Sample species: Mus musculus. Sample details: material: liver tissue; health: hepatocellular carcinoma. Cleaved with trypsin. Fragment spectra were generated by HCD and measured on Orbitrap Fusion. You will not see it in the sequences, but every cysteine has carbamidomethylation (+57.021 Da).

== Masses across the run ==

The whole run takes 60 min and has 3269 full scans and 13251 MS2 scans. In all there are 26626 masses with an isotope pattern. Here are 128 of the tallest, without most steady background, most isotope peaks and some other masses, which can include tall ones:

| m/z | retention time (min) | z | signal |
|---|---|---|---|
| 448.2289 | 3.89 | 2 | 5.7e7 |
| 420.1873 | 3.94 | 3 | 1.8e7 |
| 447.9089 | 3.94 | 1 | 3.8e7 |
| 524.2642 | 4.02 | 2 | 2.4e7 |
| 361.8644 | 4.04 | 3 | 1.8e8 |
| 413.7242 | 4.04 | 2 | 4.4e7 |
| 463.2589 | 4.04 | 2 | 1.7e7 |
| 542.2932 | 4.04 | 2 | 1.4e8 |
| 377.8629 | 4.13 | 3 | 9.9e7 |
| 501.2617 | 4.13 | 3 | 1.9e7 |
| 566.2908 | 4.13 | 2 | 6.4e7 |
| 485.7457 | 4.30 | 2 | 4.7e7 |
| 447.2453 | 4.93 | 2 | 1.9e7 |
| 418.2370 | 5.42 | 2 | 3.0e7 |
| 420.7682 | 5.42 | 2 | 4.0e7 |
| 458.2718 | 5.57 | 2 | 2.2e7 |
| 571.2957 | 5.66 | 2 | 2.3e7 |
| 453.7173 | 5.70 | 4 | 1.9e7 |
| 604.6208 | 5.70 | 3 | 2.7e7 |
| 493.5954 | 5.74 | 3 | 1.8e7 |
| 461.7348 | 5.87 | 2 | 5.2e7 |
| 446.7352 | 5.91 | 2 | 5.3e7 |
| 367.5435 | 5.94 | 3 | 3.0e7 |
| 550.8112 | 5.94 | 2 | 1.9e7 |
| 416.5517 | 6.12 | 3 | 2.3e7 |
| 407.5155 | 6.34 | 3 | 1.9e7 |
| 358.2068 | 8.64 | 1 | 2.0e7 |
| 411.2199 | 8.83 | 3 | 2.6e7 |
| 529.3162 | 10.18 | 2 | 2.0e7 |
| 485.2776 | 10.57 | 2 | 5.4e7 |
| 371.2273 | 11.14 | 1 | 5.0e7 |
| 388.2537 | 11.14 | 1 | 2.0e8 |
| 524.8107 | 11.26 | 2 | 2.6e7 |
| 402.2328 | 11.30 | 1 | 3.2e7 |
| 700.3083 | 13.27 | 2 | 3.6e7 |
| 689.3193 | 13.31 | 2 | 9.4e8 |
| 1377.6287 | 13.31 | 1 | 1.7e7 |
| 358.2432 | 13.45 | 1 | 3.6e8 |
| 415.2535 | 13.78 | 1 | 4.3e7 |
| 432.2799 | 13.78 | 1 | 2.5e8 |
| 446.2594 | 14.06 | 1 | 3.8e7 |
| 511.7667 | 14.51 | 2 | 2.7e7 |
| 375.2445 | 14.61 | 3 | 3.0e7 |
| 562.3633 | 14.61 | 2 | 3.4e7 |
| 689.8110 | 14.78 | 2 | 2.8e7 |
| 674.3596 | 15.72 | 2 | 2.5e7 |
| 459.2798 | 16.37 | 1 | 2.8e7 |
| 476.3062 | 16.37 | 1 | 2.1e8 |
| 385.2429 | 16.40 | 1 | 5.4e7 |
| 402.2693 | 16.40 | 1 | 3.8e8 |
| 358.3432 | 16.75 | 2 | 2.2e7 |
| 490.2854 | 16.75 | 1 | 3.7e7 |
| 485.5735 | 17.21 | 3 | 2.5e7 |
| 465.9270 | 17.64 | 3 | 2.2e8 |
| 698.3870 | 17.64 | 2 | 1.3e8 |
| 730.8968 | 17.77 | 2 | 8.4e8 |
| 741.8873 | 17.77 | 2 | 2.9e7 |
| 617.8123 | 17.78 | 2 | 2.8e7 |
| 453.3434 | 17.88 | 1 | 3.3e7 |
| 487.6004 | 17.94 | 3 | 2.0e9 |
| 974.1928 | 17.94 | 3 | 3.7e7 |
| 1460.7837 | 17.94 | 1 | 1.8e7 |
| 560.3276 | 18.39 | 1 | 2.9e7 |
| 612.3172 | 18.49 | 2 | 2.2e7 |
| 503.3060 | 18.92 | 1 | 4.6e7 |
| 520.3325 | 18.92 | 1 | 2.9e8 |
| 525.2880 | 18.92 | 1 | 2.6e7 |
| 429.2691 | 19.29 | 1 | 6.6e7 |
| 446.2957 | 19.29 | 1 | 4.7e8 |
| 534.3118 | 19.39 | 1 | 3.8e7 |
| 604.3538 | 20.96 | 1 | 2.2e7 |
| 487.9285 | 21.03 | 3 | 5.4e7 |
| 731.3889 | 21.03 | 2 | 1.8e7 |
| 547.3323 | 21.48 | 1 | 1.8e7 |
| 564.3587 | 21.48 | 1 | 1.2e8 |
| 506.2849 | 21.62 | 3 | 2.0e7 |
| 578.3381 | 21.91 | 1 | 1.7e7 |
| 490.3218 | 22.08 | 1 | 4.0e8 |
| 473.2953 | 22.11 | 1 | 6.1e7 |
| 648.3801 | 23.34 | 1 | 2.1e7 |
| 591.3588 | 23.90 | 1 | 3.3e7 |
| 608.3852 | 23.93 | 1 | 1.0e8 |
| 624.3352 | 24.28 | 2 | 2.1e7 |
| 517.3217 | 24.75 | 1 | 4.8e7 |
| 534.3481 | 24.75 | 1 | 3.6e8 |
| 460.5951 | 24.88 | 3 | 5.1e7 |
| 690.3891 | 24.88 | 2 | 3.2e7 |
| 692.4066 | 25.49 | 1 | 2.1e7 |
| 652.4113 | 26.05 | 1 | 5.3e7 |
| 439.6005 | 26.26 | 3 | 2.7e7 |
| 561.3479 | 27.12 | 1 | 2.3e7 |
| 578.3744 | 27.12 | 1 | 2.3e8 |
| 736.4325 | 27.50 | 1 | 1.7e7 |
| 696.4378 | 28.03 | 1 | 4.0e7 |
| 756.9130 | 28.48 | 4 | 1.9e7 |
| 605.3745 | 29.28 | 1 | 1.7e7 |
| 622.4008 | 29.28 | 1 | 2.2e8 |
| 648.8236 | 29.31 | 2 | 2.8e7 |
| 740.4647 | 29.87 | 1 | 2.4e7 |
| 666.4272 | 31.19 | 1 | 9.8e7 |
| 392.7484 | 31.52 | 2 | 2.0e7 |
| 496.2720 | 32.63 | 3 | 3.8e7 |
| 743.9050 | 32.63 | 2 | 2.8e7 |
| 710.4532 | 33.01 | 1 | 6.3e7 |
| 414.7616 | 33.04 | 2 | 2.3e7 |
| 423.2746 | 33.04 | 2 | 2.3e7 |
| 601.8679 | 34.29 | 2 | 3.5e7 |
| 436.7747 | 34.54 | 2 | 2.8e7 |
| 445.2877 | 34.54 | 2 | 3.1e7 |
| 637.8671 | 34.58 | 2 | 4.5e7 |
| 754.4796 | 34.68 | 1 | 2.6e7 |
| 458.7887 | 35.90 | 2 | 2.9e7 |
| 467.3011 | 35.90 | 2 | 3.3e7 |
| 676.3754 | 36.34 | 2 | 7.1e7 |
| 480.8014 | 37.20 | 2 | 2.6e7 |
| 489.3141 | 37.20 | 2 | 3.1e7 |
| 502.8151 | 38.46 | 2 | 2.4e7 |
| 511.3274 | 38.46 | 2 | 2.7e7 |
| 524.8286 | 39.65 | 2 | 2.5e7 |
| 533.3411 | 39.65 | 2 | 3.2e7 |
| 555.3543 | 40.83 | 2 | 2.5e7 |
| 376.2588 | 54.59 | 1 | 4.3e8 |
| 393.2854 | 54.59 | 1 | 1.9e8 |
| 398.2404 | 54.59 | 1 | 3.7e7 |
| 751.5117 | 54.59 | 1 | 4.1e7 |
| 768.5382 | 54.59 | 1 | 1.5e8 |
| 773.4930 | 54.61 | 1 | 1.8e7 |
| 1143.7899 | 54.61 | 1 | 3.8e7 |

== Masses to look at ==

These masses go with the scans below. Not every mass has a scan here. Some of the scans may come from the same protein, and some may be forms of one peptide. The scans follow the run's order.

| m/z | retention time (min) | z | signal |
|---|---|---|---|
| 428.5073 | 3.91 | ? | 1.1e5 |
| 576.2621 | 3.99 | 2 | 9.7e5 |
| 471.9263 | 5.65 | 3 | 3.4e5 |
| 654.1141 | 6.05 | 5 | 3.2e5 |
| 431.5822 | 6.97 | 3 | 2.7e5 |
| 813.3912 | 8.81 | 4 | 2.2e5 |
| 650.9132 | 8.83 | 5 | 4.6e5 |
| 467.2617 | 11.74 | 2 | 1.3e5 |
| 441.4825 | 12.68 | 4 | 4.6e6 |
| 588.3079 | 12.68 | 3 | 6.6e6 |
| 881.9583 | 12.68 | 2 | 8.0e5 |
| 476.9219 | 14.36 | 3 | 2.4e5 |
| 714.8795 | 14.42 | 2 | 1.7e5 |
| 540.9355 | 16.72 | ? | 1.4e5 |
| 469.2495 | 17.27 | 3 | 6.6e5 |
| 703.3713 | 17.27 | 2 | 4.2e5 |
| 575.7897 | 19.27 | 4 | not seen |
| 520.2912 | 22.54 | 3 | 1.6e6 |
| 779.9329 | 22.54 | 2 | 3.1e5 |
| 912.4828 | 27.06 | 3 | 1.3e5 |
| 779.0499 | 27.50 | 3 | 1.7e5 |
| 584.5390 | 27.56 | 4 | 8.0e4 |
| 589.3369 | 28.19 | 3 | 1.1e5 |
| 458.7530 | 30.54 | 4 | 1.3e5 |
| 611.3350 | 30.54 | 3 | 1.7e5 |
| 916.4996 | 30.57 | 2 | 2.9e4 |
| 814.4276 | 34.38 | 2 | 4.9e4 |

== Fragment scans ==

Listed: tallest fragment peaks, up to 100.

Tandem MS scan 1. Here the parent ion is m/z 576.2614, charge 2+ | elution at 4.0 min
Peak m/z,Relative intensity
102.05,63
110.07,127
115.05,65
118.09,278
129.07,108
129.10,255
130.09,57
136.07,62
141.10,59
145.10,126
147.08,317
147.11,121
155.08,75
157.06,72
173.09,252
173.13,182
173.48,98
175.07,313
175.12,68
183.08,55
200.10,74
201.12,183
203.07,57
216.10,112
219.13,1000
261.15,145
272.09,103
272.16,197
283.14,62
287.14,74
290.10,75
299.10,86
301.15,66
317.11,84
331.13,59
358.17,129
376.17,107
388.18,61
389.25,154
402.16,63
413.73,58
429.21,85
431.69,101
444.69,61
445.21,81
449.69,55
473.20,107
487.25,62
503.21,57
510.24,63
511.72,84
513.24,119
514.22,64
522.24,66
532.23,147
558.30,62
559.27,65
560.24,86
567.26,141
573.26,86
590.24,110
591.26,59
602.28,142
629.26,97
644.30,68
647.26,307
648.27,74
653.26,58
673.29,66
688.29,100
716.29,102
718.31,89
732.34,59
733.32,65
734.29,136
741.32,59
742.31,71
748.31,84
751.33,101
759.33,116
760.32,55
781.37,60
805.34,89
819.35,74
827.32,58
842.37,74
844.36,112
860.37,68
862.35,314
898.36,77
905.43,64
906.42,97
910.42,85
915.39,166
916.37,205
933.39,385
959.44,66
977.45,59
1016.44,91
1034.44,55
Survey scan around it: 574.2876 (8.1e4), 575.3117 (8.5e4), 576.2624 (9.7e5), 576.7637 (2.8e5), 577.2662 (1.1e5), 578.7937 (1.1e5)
Peptide call: SSDK(+114.04)DSQATV (secure, 99%)
From: Solute carrier family 23 member 2 (Slc23a2, Q9EPR4)
Peaks accounted for:
- 118.09: y1
- 219.13: y2
- 977.45: y8
- 175.07: b2
- 290.10: b3
- 647.26: b5
- 734.29: b6
- 862.35: b7
- 933.39: b8
- 1034.44: b9
- 201.12: y2-H2O
- 272.16: y3-H2O
- 487.25: y5-H2O
- 602.28: y6-H2O
- 959.44: y8-H2O
- 157.06: b2-H2O
- 272.09: b3-H2O
- 514.22: b4-H2O
- 629.26: b5-H2O
- 716.29: b6-H2O
- 915.39: b8-H2O
- 147.08: a2
- 567.26: precursor-H2O²⁺
- 145.10: internal AT-CO
- 155.08: internal AT-H2O
- 173.09: internal AT
- 200.10: internal QA
- 203.07: internal SD
- 216.10: internal SQ
- 283.14: internal QAT-H2O
- 287.14: internal SQA
- 301.15: internal QAT
- 331.13: internal DSQ
- 358.17: internal DK(+114.04)
- 388.18: internal SQAT
- 402.16: internal DSQA
- 445.21: internal SDK(+114.04)
- 473.20: internal DK(+114.04)D
- 573.26: internal K(+114.04)DSQ

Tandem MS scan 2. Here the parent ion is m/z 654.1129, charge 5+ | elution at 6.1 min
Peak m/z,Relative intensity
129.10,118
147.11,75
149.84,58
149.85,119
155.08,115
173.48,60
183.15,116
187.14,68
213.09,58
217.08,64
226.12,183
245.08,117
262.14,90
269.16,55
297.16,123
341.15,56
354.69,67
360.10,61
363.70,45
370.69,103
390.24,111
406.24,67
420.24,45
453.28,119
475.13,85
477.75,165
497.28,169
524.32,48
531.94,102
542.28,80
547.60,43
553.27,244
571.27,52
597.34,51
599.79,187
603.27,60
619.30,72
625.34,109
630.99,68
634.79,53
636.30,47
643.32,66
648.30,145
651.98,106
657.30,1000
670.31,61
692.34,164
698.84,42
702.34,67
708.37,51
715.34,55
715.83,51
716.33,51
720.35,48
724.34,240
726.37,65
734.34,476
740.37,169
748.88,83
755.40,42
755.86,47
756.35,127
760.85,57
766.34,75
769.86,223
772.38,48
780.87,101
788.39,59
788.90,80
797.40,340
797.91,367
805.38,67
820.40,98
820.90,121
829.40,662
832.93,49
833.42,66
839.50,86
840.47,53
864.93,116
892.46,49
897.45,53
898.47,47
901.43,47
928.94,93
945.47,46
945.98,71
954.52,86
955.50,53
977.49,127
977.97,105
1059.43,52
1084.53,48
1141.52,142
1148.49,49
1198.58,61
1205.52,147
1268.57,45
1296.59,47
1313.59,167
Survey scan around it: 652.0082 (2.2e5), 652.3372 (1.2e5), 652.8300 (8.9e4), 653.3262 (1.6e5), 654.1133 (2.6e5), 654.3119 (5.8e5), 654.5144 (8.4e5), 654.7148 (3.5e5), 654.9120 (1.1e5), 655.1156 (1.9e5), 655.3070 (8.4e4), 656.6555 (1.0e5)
Peptide call: RKPDQTLDEDDPGAAPLK(+114.04)GSGTHM(+15.99)NDKDK (secure, 99%)
From: Basigin (Bsg, P18572)
Peaks accounted for:
- 147.11: y1
- 262.14: y2
- 390.24: y3
- 619.30: y5
- 766.34: y6
- 1148.49: y10
- 1205.52: y11
- 603.27: y11²⁺
- 724.34: y12²⁺
- 780.87: y13²⁺
- 829.40: y14²⁺
- 553.27: y14³⁺
- 864.93: y15²⁺
- 928.94: y17²⁺
- 977.49: y18²⁺
- 651.98: y18³⁺
- 497.28: b4
- 625.34: b5
- 363.70: b6²⁺
- 420.24: b7²⁺
- 954.52: b8
- 477.75: b8²⁺
- 542.28: b9²⁺
- 1198.58: b10
- 599.79: b10²⁺
- 1313.59: b11
- 657.30: b11²⁺
- 734.34: b13²⁺
- 769.86: b14²⁺
- 805.38: b15²⁺
- 129.10: y1-H2O
- 702.34: y6-CH4SO
- 1141.52: y11-CH4SO
- 571.27: y11-CH4SO²⁺
- 692.34: y12-CH4SO²⁺
- 715.34: y12-H2O²⁺
- 715.83: y12-NH3²⁺
- 748.88: y13-CH4SO²⁺
- 797.40: y14-CH4SO²⁺
- 820.40: y14-H2O²⁺
- 820.90: y14-NH3²⁺
- 708.37: b6-H2O
- 354.69: b6-H2O²⁺
- 1296.59: b11-NH3
- 648.30: b11-H2O²⁺
- 760.85: b14-H2O²⁺
- 901.43: b17-H2O²⁺
- 155.08: internal PG
- 213.09: internal PD
- 217.08: internal DE-CO
- 226.12: internal PGA
- 245.08: internal DE
- 297.16: internal PGAA
- 341.15: internal PDQ
- 360.10: internal DED
- 453.28: internal PLK(+114.04)
- 475.13: internal DEDD
- 524.32: internal APLK(+114.04)
- 597.34: internal PLK(+114.04)GS
- 670.31: internal PDQTLD
- 716.33: y12-NH3²⁺ 13C
- 797.91: y14-CH4SO²⁺ 13C

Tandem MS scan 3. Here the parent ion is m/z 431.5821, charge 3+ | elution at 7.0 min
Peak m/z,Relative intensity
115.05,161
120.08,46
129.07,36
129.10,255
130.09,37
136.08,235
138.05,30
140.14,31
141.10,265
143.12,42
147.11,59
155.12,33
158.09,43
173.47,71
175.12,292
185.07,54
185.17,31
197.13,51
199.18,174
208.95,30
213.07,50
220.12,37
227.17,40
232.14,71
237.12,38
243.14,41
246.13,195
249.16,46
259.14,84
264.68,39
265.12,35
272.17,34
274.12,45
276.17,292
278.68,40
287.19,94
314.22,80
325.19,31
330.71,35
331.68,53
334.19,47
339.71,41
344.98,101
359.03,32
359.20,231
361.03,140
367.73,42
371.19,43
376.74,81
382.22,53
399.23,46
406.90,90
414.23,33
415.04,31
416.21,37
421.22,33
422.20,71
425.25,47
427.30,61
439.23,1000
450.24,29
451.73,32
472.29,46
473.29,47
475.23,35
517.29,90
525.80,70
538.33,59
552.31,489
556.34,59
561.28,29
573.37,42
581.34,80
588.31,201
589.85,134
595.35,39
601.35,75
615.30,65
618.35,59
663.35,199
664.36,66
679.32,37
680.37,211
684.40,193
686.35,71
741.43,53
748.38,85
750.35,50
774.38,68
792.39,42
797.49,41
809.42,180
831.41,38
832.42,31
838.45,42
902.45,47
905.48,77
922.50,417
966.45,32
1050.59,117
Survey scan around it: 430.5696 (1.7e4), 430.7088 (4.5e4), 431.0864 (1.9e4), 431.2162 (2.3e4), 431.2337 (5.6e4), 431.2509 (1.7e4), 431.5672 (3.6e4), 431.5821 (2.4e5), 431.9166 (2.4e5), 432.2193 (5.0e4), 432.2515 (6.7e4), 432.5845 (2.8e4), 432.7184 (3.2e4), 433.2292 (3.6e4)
Peptide call: K(+114.04)KLEQLYTR (favoured, 65%); KK(+114.04)LEQLYTR (outside chance, 30%)
From: DCN1-like protein 1 (Dcun1d1, Q9QZ73)
Fragments explained for the first candidate:
- 175.12: y1
- 276.17: y2
- 439.23: y3
- 220.12: y3²⁺
- 552.31: y4
- 680.37: y5
- 809.42: y6
- 922.50: y7
- 1050.59: y8
- 525.80: y8²⁺
- 741.43: b5
- 158.09: y1-NH3
- 259.14: y2-NH3
- 421.22: y3-H2O
- 422.20: y3-NH3
- 663.35: y5-NH3
- 331.68: y5-H2O²⁺
- 792.39: y6-NH3
- 905.48: y7-NH3
- 517.29: y8-NH3²⁺
- 595.35: b4-H2O
- 237.12: internal YT-CO
- 243.14: internal LE
- 265.12: internal YT
- 371.19: internal LEQ
- 136.08: immonium Y

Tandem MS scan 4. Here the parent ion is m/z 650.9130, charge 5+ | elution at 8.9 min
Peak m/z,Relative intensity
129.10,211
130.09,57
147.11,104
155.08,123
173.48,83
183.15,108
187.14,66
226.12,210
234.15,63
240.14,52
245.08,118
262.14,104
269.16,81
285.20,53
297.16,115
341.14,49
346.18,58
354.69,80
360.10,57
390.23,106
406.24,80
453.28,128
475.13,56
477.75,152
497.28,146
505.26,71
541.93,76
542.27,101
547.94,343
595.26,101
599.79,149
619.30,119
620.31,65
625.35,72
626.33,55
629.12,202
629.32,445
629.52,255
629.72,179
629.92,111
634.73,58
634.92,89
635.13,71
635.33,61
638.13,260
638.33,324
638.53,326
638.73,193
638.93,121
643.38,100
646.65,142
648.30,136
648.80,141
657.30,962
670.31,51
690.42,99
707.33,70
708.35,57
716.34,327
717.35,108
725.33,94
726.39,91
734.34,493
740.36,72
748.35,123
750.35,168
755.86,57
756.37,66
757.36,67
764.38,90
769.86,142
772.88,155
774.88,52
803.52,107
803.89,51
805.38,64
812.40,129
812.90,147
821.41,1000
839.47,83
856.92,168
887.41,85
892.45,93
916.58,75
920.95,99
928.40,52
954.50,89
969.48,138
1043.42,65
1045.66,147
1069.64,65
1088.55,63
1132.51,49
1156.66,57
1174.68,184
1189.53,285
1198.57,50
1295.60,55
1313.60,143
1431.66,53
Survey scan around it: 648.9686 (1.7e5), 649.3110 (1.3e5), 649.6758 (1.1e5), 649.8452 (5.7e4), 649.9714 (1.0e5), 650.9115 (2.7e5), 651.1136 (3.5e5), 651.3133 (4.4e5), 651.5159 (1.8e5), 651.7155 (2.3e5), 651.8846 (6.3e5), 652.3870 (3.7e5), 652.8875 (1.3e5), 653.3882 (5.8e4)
Against scan 2, this peptide measures about 16.00 Da lighter. The peaks in common include scan 2's b11²⁺, b13²⁺, b14²⁺, b15²⁺, y1, y2, y3 and y5. Moved by the same mass, divided by the ion's charge: that scan's y6 to 750.35, y10 to 1132.51, y11 to 1189.53, y11²⁺ to 595.26, y12²⁺ to 716.34.
Peptide call: RKPDQTLDEDDPGAAPLK(+114.04)GSGTHMNDKDK (secure, 99%)
From: Basigin (Bsg, P18572)
Peaks accounted for:
- 147.11: y1
- 262.14: y2
- 390.23: y3
- 505.26: y4
- 619.30: y5
- 750.35: y6
- 887.41: y7
- 1132.51: y10
- 1189.53: y11
- 595.26: y11²⁺
- 1431.66: y12
- 716.34: y12²⁺
- 772.88: y13²⁺
- 821.41: y14²⁺
- 547.94: y14³⁺
- 856.92: y15²⁺
- 892.45: y16²⁺
- 920.95: y17²⁺
- 969.48: y18²⁺
- 646.65: y18³⁺
- 285.20: b2
- 497.28: b4
- 625.35: b5
- 726.39: b6
- 839.47: b7
- 954.50: b8
- 477.75: b8²⁺
- 542.27: b9²⁺
- 1198.57: b10
- 599.79: b10²⁺
- 1313.60: b11
- 657.30: b11²⁺
- 734.34: b13²⁺
- 769.86: b14²⁺
- 805.38: b15²⁺
- 129.10: y1-H2O
- 130.09: y1-NH3
- 707.33: y12-H2O²⁺
- 812.40: y14-H2O²⁺
- 812.90: y14-NH3²⁺
- 354.69: b6-H2O²⁺
- 1295.60: b11-H2O
- 648.30: b11-H2O²⁺
- 648.80: b11-NH3²⁺
- 725.33: b13-H2O²⁺
- 155.08: internal PG
- 226.12: internal PGA
- 240.14: internal AAP
- 245.08: internal DE
- 297.16: internal PGAA
- 341.14: internal PDQ
- 360.10: internal DED
- 453.28: internal PLK(+114.04)
- 475.13: internal DEDD

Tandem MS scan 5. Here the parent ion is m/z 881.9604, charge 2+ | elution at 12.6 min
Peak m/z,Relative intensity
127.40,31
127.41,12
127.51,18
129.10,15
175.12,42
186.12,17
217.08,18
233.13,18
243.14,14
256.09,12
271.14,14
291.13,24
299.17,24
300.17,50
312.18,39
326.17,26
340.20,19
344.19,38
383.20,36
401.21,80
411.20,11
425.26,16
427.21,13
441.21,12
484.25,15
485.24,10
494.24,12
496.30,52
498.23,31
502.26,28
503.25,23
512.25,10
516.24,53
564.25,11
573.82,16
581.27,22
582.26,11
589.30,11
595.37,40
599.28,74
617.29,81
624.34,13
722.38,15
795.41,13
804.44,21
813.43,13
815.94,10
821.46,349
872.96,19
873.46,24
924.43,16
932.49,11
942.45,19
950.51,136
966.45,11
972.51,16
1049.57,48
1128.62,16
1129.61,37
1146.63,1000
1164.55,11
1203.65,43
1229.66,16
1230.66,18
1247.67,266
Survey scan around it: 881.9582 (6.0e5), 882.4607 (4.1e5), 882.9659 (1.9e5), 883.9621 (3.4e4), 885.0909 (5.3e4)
Peptide call: DTGK(+114.04)TPVEPEVAIHR (secure, 99%)
From: Small ribosomal subunit protein uS10 (Rps20, P60867)
Peaks accounted for:
- 175.12: y1
- 312.18: y2
- 425.26: y3
- 496.30: y4
- 595.37: y5
- 821.46: y7
- 950.51: y8
- 1049.57: y9
- 1146.63: y10
- 573.82: y10²⁺
- 1247.67: y11
- 624.34: y11²⁺
- 217.08: b2
- 516.24: b4
- 617.29: b5
- 942.45: b8
- 804.44: y7-NH3
- 932.49: y8-H2O
- 1128.62: y10-H2O
- 1129.61: y10-NH3
- 1229.66: y11-H2O
- 1230.66: y11-NH3
- 815.94: y14-NH3²⁺
- 256.09: b3-H2O
- 498.23: b4-H2O
- 599.28: b5-H2O
- 589.30: a5
- 872.96: precursor-H2O²⁺
- 300.17: internal GK(+114.04)
- 344.19: internal K(+114.04)T
- 383.20: internal TGK(+114.04)-H2O
- 401.21: internal TGK(+114.04)
- 502.26: internal TGK(+114.04)T
- 873.46: precursor-H2O²⁺ 13C

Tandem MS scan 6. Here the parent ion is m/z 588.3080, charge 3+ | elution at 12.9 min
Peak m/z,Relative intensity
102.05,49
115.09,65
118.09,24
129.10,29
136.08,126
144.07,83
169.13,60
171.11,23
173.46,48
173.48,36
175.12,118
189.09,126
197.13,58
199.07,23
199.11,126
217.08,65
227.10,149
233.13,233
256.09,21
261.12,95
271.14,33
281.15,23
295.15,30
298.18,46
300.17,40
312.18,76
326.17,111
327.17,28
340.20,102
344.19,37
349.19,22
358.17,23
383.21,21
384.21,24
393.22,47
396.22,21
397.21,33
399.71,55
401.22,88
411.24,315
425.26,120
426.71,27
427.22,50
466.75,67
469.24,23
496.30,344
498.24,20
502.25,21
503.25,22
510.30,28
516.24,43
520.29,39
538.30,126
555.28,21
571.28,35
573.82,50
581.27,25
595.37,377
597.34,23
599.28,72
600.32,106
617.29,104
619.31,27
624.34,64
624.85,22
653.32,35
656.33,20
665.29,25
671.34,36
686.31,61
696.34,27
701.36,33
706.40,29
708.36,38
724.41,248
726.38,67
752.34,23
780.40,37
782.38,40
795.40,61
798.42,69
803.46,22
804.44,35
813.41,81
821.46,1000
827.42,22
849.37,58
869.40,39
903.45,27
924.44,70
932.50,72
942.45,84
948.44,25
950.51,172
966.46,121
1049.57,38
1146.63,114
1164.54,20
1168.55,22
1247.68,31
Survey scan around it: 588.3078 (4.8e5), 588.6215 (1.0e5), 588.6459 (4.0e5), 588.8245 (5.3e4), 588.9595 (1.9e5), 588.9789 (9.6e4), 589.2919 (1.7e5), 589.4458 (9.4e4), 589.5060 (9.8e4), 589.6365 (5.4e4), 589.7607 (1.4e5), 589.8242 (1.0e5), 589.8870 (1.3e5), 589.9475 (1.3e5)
The same neutral mass as scan 5, in a different charge state and at about the same time. The peaks in common include scan 5's y5, y7, y8, y9, y10, y10²⁺, y11 and y11²⁺.
Peptide call: DTGK(+114.04)TPVEPEVAIHR (secure, 99%)
From: Small ribosomal subunit protein uS10 (Rps20, P60867)
Peaks accounted for:
- 175.12: y1
- 312.18: y2
- 425.26: y3
- 496.30: y4
- 595.37: y5
- 298.18: y5²⁺
- 724.41: y6
- 821.46: y7
- 411.24: y7²⁺
- 950.51: y8
- 1049.57: y9
- 1146.63: y10
- 573.82: y10²⁺
- 1247.68: y11
- 624.34: y11²⁺
- 217.08: b2
- 516.24: b4
- 617.29: b5
- 813.41: b7
- 942.45: b8
- 1168.55: b10
- 726.38: b13²⁺
- 295.15: y2-NH3
- 706.40: y6-H2O
- 803.46: y7-H2O
- 804.44: y7-NH3
- 932.50: y8-H2O
- 466.75: y8-H2O²⁺
- 199.07: b2-H2O
- 256.09: b3-H2O
- 599.28: b5-H2O
- 696.34: b6-H2O
- 795.40: b7-H2O
- 924.44: b8-H2O
- 189.09: a2
- 169.13: internal PV-CO
- 171.11: internal VA
- 197.13: internal PV
- 199.11: internal TP
- 227.10: internal EP
- 300.17: internal GK(+114.04)
- 326.17: internal PVE
- 344.19: internal K(+114.04)T
- 383.21: internal TGK(+114.04)-H2O
- 397.21: internal PEVA
- 401.22: internal TGK(+114.04)
- 427.22: internal TPVE
- 102.05: immonium E

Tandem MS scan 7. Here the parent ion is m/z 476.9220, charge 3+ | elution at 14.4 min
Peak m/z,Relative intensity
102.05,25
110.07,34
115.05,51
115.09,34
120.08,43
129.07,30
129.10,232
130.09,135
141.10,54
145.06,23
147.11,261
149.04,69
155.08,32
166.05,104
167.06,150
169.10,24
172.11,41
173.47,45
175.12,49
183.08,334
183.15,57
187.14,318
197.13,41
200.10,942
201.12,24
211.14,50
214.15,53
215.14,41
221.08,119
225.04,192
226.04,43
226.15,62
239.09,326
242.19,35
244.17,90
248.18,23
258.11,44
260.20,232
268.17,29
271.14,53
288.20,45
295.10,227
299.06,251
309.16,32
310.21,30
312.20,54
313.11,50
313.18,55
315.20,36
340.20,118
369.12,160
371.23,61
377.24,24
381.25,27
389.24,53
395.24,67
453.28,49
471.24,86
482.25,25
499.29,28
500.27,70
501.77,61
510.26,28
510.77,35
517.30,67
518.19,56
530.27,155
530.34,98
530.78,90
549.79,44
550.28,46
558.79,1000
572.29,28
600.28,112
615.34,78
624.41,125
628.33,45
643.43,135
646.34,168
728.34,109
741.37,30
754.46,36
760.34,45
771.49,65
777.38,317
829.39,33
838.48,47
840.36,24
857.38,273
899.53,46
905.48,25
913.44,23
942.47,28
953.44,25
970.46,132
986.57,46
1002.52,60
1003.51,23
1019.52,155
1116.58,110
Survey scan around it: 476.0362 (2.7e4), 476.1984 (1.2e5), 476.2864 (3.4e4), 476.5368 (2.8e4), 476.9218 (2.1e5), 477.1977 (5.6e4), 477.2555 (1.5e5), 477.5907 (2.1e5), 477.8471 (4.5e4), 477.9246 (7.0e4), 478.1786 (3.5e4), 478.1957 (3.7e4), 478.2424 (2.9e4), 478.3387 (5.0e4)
Peptide call: AQIPK(+114.04)MEQELK (secure, 99%)
From: DCN1-like protein 1 (Dcun1d1, Q9QZ73)
Peaks accounted for:
- 147.11: y1
- 260.20: y2
- 389.24: y3
- 517.30: y4
- 646.34: y5
- 777.38: y6
- 1019.52: y7
- 510.26: y7²⁺
- 1116.58: y8
- 558.79: y8²⁺
- 615.34: y9²⁺
- 200.10: b2
- 129.10: y1-H2O
- 130.09: y1-NH3
- 242.19: y2-H2O
- 371.23: y3-H2O
- 499.29: y4-H2O
- 500.27: y4-NH3
- 628.33: y5-H2O
- 549.79: y8-H2O²⁺
- 550.28: y8-NH3²⁺
- 183.08: b2-NH3
- 172.11: a2
- 183.15: internal IP-CO
- 211.14: internal IP
- 258.11: internal EQ
- 312.20: internal PK(+114.04)-CO
- 340.20: internal PK(+114.04)
- 453.28: internal IPK(+114.04)
- 471.24: internal PK(+114.04)M
- 518.19: internal MEQE
- 600.28: internal PK(+114.04)ME
- 728.34: internal PK(+114.04)MEQ
- 857.38: internal PK(+114.04)MEQE
- 102.05: immonium E
- 510.77: y7²⁺ 13C

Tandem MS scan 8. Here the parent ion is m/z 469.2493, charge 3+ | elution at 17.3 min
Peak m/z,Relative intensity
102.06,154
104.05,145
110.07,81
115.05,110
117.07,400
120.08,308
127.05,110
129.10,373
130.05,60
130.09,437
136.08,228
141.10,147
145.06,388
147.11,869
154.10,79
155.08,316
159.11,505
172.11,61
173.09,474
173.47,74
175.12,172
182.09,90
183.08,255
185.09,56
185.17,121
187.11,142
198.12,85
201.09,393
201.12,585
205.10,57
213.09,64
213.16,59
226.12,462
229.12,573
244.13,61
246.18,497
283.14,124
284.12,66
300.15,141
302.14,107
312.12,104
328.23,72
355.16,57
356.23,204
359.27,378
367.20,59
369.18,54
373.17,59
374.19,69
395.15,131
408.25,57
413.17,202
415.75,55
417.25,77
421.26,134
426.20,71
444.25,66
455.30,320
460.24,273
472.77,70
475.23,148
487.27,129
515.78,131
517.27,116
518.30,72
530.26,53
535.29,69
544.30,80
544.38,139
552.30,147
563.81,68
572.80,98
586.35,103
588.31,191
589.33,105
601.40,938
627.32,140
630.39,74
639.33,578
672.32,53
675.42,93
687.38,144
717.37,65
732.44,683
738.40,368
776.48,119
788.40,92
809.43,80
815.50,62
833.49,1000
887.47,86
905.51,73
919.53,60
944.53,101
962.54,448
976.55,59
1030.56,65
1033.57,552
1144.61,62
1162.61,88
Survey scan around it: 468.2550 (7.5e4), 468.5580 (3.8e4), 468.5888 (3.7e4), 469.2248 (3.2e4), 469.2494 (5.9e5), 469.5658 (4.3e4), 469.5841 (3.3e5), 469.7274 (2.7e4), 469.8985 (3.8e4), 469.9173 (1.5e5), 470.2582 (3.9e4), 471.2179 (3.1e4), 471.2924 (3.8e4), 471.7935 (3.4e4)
Peptide call: GSVEAETMK(+114.04)LVK (secure, 99%)
From: E3 ubiquitin-protein ligase RNF213 (Rnf213, E9Q555)
Peaks accounted for:
- 147.11: y1
- 246.18: y2
- 359.27: y3
- 601.40: y4
- 732.44: y5
- 833.49: y6
- 417.25: y6²⁺
- 962.54: y7
- 1033.57: y8
- 1162.61: y9
- 145.06: b2
- 244.13: b3
- 373.17: b4
- 129.10: y1-H2O
- 130.09: y1-NH3
- 408.25: y6-H2O²⁺
- 944.53: y7-H2O
- 472.77: y7-H2O²⁺
- 1144.61: y9-H2O
- 572.80: y9-H2O²⁺
- 127.05: b2-H2O
- 226.12: b3-H2O
- 355.16: b4-H2O
- 426.20: b5-H2O
- 117.07: a2
- 159.11: internal SV-CO
- 173.09: internal EA-CO
- 183.08: internal EA-H2O
- 185.17: internal LV-CO
- 187.11: internal SV
- 201.09: internal EA
- 201.12: internal VE-CO
- 213.16: internal LV
- 229.12: internal VE
- 284.12: internal AET-H2O
- 300.15: internal VEA
- 302.14: internal AET
- 328.23: internal K(+114.04)L-CO
- 356.23: internal K(+114.04)L
- 374.19: internal MK(+114.04)
- 455.30: internal K(+114.04)LV
- 475.23: internal TMK(+114.04)
- 487.27: internal MK(+114.04)L
- 102.06: immonium E
- 104.05: immonium M

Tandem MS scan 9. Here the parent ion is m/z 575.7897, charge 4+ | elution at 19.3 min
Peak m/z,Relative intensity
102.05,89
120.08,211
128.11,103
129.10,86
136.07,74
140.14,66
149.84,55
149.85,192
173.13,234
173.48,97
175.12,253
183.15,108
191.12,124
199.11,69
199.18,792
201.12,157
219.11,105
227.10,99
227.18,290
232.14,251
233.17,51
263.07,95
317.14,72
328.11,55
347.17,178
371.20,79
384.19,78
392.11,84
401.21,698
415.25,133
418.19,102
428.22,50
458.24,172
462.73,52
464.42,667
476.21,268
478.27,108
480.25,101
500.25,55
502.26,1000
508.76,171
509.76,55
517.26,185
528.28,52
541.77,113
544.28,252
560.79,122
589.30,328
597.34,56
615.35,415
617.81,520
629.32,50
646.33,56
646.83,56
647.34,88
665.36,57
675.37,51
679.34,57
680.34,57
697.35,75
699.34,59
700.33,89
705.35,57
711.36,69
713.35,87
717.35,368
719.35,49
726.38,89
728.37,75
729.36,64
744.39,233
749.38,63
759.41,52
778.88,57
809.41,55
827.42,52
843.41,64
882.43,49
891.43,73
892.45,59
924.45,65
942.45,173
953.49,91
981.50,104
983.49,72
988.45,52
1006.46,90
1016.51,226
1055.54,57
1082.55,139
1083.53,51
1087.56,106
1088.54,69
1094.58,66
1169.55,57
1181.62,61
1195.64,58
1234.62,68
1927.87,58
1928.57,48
Peptide call: VTCRPPK(+114.04)EVIDM(+15.99)ELTPER (secure, 99%)
From: E3 ubiquitin-protein ligase RNF213 (Rnf213, E9Q555)
Peaks accounted for:
- 175.12: y1
- 401.21: y3
- 502.26: y4
- 615.35: y5
- 744.39: y6
- 891.43: y7
- 1006.46: y8
- 892.45: y14²⁺
- 647.34: y15³⁺
- 201.12: b2
- 517.26: b4
- 711.36: b6
- 953.49: b7
- 1082.55: b8
- 541.77: b8²⁺
- 1181.62: b9
- 705.35: b11²⁺
- 778.88: b12²⁺
- 843.41: b13²⁺
- 384.19: y3-NH3
- 597.34: y5-H2O
- 726.38: y6-H2O
- 827.42: y7-CH4SO
- 942.45: y8-CH4SO
- 988.45: y8-H2O
- 1055.54: y9-CH4SO
- 173.13: a2
- 392.11: internal DM(+15.99)E
- 418.19: internal TCR
- 665.36: internal PPK(+114.04)EV
- 102.05: immonium E

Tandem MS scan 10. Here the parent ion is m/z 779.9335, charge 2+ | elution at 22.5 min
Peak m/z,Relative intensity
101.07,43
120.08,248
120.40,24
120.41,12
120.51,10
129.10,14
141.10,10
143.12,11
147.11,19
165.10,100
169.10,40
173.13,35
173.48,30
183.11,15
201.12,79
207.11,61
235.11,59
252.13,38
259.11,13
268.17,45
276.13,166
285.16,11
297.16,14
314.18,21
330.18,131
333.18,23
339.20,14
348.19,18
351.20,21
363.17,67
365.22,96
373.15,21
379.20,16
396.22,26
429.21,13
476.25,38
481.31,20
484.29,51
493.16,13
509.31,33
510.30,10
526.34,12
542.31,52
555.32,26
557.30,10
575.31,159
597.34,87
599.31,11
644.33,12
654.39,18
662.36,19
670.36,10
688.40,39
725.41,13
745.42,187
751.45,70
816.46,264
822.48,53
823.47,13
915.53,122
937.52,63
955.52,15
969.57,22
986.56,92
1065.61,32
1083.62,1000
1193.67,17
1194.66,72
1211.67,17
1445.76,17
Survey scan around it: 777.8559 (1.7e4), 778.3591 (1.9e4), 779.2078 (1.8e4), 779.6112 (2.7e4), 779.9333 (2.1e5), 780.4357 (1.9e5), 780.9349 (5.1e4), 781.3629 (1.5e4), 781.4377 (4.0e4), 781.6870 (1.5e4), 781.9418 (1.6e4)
Peptide call: ISFQPAVAGIK(+114.04)ADK (secure, 99%)
From: Integral membrane protein 2C (Itm2c, Q91VK4)
Peaks accounted for:
- 147.11: y1
- 333.18: y3
- 575.31: y4
- 688.40: y5
- 745.42: y6
- 816.46: y7
- 915.53: y8
- 986.56: y9
- 1083.62: y10
- 542.31: y10²⁺
- 1211.67: y11
- 1445.76: y13
- 201.12: b2
- 348.19: b3
- 476.25: b4
- 644.33: b6
- 129.10: y1-H2O
- 557.30: y4-H2O
- 1065.61: y10-H2O
- 1193.67: y11-H2O
- 1194.66: y11-NH3
- 597.34: y11-H2O²⁺
- 183.11: b2-H2O
- 330.18: b3-H2O
- 173.13: a2
- 141.10: internal PA-CO
- 169.10: internal PA
- 207.11: internal SF-CO
- 235.11: internal SF
- 268.17: internal PAV
- 276.13: internal FQ
- 297.16: internal QPA
- 314.18: internal K(+114.04)A
- 339.20: internal PAVA
- 363.17: internal SFQ
- 396.22: internal QPAV
- 429.21: internal K(+114.04)AD
- 509.31: internal PAVAGI
- 101.07: immonium Q
- 120.08: immonium F

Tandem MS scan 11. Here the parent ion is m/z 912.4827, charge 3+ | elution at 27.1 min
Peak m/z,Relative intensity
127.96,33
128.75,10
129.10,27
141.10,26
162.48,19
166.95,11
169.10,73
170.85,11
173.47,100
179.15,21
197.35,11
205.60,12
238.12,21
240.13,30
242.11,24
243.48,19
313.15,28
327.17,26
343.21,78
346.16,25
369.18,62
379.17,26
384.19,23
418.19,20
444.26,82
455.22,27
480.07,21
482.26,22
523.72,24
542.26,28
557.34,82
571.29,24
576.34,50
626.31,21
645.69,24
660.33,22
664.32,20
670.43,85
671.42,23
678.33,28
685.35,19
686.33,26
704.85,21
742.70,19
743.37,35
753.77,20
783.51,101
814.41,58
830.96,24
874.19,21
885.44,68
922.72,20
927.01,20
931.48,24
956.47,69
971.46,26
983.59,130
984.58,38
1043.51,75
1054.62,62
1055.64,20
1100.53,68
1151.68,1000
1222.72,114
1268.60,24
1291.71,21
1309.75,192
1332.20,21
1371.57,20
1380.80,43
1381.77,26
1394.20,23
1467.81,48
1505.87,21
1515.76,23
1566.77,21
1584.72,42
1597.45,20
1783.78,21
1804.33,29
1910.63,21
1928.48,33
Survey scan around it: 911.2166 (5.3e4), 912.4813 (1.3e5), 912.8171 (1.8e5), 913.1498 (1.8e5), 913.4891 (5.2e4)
Peptide call: ADKADK(+114.04)AAASGPASASAPAAEILLTPAR (favoured, 75%); ADK(+114.04)ADKAAASGPASASAPAAEILLTPAR (outside chance, 20%)
From: Integral membrane protein 2C (Itm2c, Q91VK4)
Fragments explained for the first candidate:
- 343.21: y3
- 444.26: y4
- 557.34: y5
- 670.43: y6
- 783.51: y7
- 983.59: y9
- 1054.62: y10
- 1151.68: y11
- 576.34: y11²⁺
- 1222.72: y12
- 1309.75: y13
- 1380.80: y14
- 1467.81: y15
- 743.37: b6
- 814.41: b7
- 885.44: b8
- 956.47: b9
- 1043.51: b10
- 1100.53: b11
- 678.33: b14²⁺
- 369.18: b4-NH3
- 242.11: b5-H2O²⁺
- 542.26: b11-NH3²⁺
- 704.85: b15-H2O²⁺
- 141.10: internal PA-CO
- 169.10: internal PA
- 240.13: internal APA
- 313.15: internal ASGP
- 327.17: internal PASA
- 482.26: internal PAAEI

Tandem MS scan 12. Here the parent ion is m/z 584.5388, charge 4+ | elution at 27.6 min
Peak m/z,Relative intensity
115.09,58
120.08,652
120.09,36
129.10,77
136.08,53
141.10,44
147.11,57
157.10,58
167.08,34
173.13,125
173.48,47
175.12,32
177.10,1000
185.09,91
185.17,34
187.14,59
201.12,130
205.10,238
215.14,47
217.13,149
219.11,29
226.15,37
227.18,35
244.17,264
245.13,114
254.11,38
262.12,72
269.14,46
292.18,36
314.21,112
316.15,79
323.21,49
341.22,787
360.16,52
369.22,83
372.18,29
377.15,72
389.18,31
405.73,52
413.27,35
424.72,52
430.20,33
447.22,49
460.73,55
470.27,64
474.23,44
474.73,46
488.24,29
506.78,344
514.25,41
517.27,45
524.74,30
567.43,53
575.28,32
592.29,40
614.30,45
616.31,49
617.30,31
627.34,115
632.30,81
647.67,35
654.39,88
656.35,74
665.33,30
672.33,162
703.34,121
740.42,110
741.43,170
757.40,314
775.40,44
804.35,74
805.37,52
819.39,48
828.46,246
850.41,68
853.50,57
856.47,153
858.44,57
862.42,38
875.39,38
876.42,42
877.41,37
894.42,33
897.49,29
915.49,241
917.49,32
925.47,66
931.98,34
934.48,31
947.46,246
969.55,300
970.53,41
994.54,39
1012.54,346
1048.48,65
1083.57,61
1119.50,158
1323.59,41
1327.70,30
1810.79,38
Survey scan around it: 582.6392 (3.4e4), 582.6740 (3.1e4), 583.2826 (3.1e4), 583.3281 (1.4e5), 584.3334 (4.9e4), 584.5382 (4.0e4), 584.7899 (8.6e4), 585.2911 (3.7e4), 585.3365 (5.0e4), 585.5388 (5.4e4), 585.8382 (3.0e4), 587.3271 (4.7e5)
Peptide call: GFGDPFSGKDPFAPSSSAK(+114.04)PPK (secure, 99%)
From: Epidermal growth factor receptor substrate 15-like 1 (Eps15l1, Q60902)
Peaks accounted for:
- 147.11: y1
- 244.17: y2
- 341.22: y3
- 292.18: y4²⁺
- 654.39: y5
- 741.43: y6
- 828.46: y7
- 915.49: y8
- 1012.54: y9
- 506.78: y9²⁺
- 1083.57: y10
- 1327.70: y12
- 205.10: b2
- 262.12: b3
- 377.15: b4
- 1323.59: b13
- 129.10: y1-H2O
- 226.15: y2-H2O
- 323.21: y3-H2O
- 405.73: y7-H2O²⁺
- 994.54: y9-H2O
- 177.10: a2
- 157.10: internal PS-CO
- 167.08: internal PS-H2O
- 185.09: internal PS
- 217.13: internal PF-CO
- 219.11: internal FA
- 245.13: internal PF
- 360.16: internal DPF
- 389.18: internal PFSG
- 430.20: internal PSSSA
- 488.24: internal SSAK(+114.04)
- 632.30: internal PFSGKD
- 120.08: immonium F
Likely co-fragmented peptide: SDIIILAMHR, 2+, precursor 584.83. Ions: y1 175.12, b3 316.15, y4 514.25, y5 627.34, y6 740.42, y7 853.50

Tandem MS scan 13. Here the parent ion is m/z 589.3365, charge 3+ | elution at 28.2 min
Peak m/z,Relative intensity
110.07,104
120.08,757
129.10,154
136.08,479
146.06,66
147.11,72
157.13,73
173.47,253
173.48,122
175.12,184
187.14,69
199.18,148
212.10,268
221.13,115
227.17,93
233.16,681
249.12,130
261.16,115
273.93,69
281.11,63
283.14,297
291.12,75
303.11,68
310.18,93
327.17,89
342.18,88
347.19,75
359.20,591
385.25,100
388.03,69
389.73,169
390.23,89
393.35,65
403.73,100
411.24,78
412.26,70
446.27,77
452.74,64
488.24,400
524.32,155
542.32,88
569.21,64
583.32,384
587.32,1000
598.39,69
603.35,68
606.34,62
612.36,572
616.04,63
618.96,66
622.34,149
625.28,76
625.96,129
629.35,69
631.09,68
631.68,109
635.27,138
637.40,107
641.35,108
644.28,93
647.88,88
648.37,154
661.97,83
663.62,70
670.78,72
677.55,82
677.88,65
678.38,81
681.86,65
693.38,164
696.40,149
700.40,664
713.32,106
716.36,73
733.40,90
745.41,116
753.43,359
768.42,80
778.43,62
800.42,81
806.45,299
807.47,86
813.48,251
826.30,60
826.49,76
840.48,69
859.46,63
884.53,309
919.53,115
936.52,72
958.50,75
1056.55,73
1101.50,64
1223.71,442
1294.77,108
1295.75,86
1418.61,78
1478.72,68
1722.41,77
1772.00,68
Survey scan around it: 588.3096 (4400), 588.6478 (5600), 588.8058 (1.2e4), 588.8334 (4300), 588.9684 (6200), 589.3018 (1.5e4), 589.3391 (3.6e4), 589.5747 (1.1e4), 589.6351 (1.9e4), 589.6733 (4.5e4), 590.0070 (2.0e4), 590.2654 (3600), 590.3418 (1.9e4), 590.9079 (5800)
Peptide call: FLPNAPK(+114.04)ALIVEPSR (secure, 99%)
From: ATP-dependent RNA helicase DDX1 (Ddx1, Q91VR5)
Peaks accounted for:
- 175.12: y1
- 359.20: y3
- 488.24: y4
- 587.32: y5
- 700.40: y6
- 813.48: y7
- 884.53: y8
- 1223.71: y10
- 612.36: y10²⁺
- 647.88: y11²⁺
- 753.43: y13²⁺
- 261.16: b2
- 342.18: y3-NH3
- 603.35: y10-H2O²⁺
- 622.34: b6-H2O
- 233.16: a2
- 199.18: internal LI-CO
- 212.10: internal PN
- 227.17: internal LI
- 283.14: internal PNA
- 411.24: internal APK(+114.04)
- 524.32: internal PK(+114.04)AL
- 120.08: immonium F

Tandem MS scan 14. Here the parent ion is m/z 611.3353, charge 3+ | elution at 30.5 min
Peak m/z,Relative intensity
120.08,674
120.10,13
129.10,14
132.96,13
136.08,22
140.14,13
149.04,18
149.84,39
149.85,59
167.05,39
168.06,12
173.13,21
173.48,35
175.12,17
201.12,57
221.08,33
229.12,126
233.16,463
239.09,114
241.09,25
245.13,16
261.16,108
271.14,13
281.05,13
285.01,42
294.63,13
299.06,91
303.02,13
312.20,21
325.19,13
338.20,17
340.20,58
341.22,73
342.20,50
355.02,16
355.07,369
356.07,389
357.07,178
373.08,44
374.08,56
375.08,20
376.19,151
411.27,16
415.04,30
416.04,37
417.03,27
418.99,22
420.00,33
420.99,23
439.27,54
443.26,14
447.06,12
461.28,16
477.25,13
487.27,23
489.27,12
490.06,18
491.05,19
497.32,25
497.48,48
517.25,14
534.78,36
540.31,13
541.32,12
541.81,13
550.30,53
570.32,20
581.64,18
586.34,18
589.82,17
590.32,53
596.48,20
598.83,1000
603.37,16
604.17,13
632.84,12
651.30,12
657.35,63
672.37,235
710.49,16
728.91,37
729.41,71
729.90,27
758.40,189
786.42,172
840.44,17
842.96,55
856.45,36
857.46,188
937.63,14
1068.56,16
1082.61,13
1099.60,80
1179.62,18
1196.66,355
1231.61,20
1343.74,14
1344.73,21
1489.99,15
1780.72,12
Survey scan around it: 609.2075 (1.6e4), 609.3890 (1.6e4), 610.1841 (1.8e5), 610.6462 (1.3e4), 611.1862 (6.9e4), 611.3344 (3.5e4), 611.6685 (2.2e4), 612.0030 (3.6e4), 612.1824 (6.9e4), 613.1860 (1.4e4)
Peptide call: FLDLFPK(+114.04)VTCRPPK (secure, 99%)
From: E3 ubiquitin-protein ligase RNF213 (Rnf213, E9Q555)
Peaks accounted for:
- 341.22: y3
- 497.32: y4
- 657.35: y5
- 758.40: y6
- 857.46: y7
- 1099.60: y8
- 550.30: y8²⁺
- 1196.66: y9
- 598.83: y9²⁺
- 672.37: y10²⁺
- 728.91: y11²⁺
- 786.42: y12²⁺
- 842.96: y13²⁺
- 261.16: b2
- 376.19: b3
- 489.27: b4
- 129.10: y1-H2O
- 840.44: y7-NH3
- 1179.62: y9-NH3
- 589.82: y9-H2O²⁺
- 590.32: y9-NH3²⁺
- 233.16: a2
- 461.28: a4
- 173.13: internal VT-CO
- 201.12: internal VT
- 229.12: internal LD
- 245.13: internal FP
- 312.20: internal PK(+114.04)-CO
- 340.20: internal PK(+114.04)
- 342.20: internal LDL
- 439.27: internal PK(+114.04)V
- 443.26: internal K(+114.04)VT
- 487.27: internal FPK(+114.04)
- 517.25: internal VTCR
- 540.31: internal PK(+114.04)VT
- 586.34: internal FPK(+114.04)V
- 856.45: internal PK(+114.04)VTCR
- 120.08: immonium F

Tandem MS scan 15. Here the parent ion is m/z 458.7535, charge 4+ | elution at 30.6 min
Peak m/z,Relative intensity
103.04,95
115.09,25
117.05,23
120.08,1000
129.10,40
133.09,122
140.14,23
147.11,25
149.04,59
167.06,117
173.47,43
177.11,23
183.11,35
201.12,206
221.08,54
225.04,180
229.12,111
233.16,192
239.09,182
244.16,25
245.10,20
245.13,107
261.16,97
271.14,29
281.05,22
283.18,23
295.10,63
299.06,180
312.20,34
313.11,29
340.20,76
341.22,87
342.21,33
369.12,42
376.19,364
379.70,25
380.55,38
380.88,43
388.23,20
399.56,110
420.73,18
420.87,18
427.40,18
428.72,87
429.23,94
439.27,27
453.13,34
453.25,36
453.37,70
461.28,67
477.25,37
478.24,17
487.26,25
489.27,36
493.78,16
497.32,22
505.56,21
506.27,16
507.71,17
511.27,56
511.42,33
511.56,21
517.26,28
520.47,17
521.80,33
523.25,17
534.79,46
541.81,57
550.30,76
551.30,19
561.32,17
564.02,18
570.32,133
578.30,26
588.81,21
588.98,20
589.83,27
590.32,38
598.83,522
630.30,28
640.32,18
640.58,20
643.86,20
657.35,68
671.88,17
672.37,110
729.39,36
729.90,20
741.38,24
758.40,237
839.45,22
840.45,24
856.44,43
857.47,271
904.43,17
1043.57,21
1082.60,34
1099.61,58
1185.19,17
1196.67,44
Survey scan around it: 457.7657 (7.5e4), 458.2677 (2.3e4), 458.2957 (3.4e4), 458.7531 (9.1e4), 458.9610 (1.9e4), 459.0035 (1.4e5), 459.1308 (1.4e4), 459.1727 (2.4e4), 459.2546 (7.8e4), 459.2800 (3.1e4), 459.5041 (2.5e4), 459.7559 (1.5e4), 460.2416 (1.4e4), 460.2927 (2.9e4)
The same neutral mass as scan 14, at another charge and at about the same time. Recurring here: scan 14's y4, y5, y6, y7, y8, y8²⁺, y9²⁺ and y10²⁺.
Peptide call: FLDLFPK(+114.04)VTCRPPK (secure, 99%)
From: E3 ubiquitin-protein ligase RNF213 (Rnf213, E9Q555)
Peaks accounted for:
- 147.11: y1
- 244.16: y2
- 341.22: y3
- 497.32: y4
- 657.35: y5
- 758.40: y6
- 379.70: y6²⁺
- 857.47: y7
- 1099.61: y8
- 550.30: y8²⁺
- 598.83: y9²⁺
- 399.56: y9³⁺
- 672.37: y10²⁺
- 261.16: b2
- 376.19: b3
- 489.27: b4
- 129.10: y1-H2O
- 640.32: y5-NH3
- 741.38: y6-NH3
- 839.45: y7-H2O
- 840.45: y7-NH3
- 589.83: y9-H2O²⁺
- 590.32: y9-NH3²⁺
- 233.16: a2
- 461.28: a4
- 183.11: internal VT-H2O
- 201.12: internal VT
- 229.12: internal LD
- 312.20: internal PK(+114.04)-CO
- 340.20: internal PK(+114.04)
- 439.27: internal PK(+114.04)V
- 487.26: internal FPK(+114.04)
- 517.26: internal VTCR
- 856.44: internal PK(+114.04)VTCR
- 120.08: immonium F

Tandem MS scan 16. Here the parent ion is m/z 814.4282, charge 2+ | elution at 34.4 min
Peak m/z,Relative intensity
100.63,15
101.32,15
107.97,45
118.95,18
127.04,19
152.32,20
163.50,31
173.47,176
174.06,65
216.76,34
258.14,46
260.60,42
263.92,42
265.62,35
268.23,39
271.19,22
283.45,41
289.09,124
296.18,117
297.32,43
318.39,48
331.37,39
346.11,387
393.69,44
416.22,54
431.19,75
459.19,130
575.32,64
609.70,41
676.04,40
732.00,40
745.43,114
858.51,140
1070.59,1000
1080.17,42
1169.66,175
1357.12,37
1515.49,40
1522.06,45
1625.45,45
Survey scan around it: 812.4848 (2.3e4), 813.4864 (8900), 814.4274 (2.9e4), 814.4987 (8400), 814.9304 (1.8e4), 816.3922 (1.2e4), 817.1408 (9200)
Peptide call: (+42.01)-MDGIVPDIAVGTK(+114.04)R (secure, 99%)
From: Polypyrimidine tract-binding protein 1 (Ptbp1, P17225)
Peaks accounted for:
- 575.32: y4
- 745.43: y6
- 858.51: y7
- 1070.59: y9
- 1169.66: y10
- 174.06: b1
- 289.09: b2
- 346.11: b3
- 459.19: b4
- 431.19: a4
- 258.14: internal VGT

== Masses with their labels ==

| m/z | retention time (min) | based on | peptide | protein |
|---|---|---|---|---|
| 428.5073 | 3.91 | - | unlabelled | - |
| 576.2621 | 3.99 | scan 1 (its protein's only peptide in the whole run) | SSDK(+114.04)DSQATV | Slc23a2 (rests on one peptide) |
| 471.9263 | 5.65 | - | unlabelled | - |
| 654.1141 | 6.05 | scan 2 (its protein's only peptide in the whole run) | RKPDQTLDEDDPGAAPLK(+114.04)GSGTHM(+15.99)NDKDK | Bsg (rests on one peptide) |
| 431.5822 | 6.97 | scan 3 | K(+114.04)KLEQLYTR (site uncertain) | Dcun1d1 |
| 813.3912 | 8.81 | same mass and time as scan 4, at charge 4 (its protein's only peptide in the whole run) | RKPDQTLDEDDPGAAPLK(+114.04)GSGTHMNDKDK | Bsg (rests on one peptide) |
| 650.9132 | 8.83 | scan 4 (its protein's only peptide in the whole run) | RKPDQTLDEDDPGAAPLK(+114.04)GSGTHMNDKDK | Bsg (rests on one peptide) |
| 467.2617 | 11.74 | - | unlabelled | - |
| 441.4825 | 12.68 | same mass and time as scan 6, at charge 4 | DTGK(+114.04)TPVEPEVAIHR | Rps20 |
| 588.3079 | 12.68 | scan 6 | DTGK(+114.04)TPVEPEVAIHR | Rps20 |
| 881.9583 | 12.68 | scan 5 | DTGK(+114.04)TPVEPEVAIHR | Rps20 |
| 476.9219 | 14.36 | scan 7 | AQIPK(+114.04)MEQELK | Dcun1d1 |
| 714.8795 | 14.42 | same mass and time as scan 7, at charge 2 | AQIPK(+114.04)MEQELK | Dcun1d1 |
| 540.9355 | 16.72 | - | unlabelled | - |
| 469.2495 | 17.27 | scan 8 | GSVEAETMK(+114.04)LVK | Rnf213 |
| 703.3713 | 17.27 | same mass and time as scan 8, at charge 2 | GSVEAETMK(+114.04)LVK | Rnf213 |
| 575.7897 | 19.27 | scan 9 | VTCRPPK(+114.04)EVIDM(+15.99)ELTPER | Rnf213 |
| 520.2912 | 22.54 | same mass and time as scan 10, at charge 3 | ISFQPAVAGIK(+114.04)ADK | Itm2c |
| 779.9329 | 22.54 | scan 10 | ISFQPAVAGIK(+114.04)ADK | Itm2c |
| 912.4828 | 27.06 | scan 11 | ADKADK(+114.04)AAASGPASASAPAAEILLTPAR (site uncertain) | Itm2c |
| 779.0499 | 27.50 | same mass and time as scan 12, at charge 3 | GFGDPFSGKDPFAPSSSAK(+114.04)PPK | Eps15l1 |
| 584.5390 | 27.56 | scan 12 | GFGDPFSGKDPFAPSSSAK(+114.04)PPK | Eps15l1 |
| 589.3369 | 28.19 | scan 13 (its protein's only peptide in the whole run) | FLPNAPK(+114.04)ALIVEPSR | Ddx1 (rests on one peptide) |
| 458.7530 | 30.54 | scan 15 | FLDLFPK(+114.04)VTCRPPK | Rnf213 |
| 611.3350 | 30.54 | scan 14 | FLDLFPK(+114.04)VTCRPPK | Rnf213 |
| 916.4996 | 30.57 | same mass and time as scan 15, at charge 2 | FLDLFPK(+114.04)VTCRPPK | Rnf213 |
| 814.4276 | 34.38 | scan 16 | (+42.01)-MDGIVPDIAVGTK(+114.04)R | Ptbp1 |

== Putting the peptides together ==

- Scans 3 and 7: 2 peptides of DCN1-like protein 1 (Dcun1d1, Q9QZ73). These scans cover residues 63-71 and 139-149 of its 259 residues.
- Scans 8, 9, 14 and 15: 3 peptides of E3 ubiquitin-protein ligase RNF213 (Rnf213, E9Q555). These scans cover residues 2084-2108 and 2400-2411 of its 5148 residues.
- Scans 10 and 11: 2 peptides of Integral membrane protein 2C (Itm2c, Q91VK4). These scans cover residues 4-42 of its 269 residues.